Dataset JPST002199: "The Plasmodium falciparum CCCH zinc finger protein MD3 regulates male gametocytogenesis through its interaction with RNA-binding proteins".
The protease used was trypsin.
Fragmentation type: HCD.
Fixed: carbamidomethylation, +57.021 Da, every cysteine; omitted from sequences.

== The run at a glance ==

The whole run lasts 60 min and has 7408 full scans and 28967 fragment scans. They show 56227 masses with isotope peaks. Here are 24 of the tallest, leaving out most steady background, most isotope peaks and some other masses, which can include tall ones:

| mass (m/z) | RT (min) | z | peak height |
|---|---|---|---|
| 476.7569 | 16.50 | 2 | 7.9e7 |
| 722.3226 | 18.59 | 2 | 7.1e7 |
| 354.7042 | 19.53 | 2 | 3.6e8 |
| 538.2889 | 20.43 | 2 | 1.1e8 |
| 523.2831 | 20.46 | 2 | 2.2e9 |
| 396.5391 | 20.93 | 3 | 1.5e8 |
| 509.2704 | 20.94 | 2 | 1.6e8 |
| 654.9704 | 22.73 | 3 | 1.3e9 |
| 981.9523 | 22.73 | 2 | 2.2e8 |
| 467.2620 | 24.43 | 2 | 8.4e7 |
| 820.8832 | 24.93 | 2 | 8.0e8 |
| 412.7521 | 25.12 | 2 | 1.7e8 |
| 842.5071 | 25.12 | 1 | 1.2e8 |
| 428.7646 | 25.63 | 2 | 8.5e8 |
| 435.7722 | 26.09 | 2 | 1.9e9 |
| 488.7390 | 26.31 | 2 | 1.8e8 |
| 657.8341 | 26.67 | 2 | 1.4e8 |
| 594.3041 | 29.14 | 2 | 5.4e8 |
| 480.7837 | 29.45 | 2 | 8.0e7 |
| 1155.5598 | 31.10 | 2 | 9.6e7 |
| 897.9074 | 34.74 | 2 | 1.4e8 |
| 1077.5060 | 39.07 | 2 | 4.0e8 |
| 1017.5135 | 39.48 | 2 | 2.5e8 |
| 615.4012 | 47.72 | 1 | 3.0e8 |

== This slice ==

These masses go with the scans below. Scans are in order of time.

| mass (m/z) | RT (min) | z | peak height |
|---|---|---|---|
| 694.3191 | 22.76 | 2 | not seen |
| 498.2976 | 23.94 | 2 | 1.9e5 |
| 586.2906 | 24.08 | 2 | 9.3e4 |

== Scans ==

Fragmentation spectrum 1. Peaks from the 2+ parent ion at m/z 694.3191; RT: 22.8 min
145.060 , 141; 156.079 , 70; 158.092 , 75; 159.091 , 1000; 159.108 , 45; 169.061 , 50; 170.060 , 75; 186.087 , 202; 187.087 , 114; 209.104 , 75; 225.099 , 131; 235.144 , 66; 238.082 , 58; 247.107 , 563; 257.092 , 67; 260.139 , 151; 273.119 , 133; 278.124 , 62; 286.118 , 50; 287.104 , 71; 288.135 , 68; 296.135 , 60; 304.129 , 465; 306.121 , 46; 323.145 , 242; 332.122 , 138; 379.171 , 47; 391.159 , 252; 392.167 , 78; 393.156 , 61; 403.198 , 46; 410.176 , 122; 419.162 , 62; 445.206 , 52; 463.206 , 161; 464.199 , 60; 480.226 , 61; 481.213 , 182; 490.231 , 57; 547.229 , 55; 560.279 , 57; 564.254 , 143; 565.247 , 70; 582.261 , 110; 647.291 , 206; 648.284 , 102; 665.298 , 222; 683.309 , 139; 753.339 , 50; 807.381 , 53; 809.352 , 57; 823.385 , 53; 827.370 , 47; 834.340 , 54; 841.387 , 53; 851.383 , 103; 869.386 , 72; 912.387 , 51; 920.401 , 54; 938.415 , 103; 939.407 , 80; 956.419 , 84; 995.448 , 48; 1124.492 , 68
Marked peaks: -
Match: no peptide assigned

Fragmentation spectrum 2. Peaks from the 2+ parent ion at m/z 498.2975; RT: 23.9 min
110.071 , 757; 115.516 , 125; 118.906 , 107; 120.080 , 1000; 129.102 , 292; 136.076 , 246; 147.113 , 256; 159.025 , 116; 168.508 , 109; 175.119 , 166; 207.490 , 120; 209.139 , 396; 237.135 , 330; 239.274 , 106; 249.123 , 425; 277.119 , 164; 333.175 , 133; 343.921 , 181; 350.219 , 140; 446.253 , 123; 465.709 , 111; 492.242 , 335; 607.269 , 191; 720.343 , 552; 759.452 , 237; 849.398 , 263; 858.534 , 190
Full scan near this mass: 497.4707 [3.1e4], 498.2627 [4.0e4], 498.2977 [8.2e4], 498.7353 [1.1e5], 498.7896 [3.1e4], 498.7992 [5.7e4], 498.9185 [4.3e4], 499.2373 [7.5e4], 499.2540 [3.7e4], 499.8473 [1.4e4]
Marked peaks: y1 (147.113); y3 (333.175); y4 (446.253); y7 (759.452); y8 (858.534); b2 (237.135); b3 (350.219); y1-H2O (129.102); a2 (209.139); immonium H (110.071)
Match: HVLVTLGEK
Probability correct: 90%

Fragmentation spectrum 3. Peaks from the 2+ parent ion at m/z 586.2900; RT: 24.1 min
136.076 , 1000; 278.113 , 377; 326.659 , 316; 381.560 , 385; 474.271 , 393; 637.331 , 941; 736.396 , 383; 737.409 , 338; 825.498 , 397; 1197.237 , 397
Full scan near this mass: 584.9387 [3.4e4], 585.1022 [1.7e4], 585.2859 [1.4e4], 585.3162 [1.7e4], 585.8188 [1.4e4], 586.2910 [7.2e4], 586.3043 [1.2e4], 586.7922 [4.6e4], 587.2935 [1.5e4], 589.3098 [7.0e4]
Marked peaks: y4 (474.271); y5 (637.331); y6 (736.396); int. YN (278.113); immonium Y (136.076)
Match: SAYNVYVAER
Probability correct: 90%

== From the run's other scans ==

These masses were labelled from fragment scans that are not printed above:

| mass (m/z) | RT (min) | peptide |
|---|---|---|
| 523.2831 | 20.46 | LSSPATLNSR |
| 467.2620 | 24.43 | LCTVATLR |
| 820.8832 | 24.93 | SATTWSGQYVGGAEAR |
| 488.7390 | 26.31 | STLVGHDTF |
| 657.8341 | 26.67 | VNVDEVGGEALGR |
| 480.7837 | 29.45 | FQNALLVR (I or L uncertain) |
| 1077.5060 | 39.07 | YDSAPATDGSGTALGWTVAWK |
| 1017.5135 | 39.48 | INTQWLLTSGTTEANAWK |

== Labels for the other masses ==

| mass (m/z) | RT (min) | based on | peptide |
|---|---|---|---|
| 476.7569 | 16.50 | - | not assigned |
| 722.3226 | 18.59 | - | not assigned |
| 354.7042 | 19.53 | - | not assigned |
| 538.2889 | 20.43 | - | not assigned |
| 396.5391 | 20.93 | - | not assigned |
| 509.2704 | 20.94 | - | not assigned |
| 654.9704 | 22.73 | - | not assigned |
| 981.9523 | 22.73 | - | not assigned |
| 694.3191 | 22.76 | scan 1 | not assigned |
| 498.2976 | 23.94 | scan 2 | HVLVTLGEK |
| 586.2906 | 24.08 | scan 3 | SAYNVYVAER |
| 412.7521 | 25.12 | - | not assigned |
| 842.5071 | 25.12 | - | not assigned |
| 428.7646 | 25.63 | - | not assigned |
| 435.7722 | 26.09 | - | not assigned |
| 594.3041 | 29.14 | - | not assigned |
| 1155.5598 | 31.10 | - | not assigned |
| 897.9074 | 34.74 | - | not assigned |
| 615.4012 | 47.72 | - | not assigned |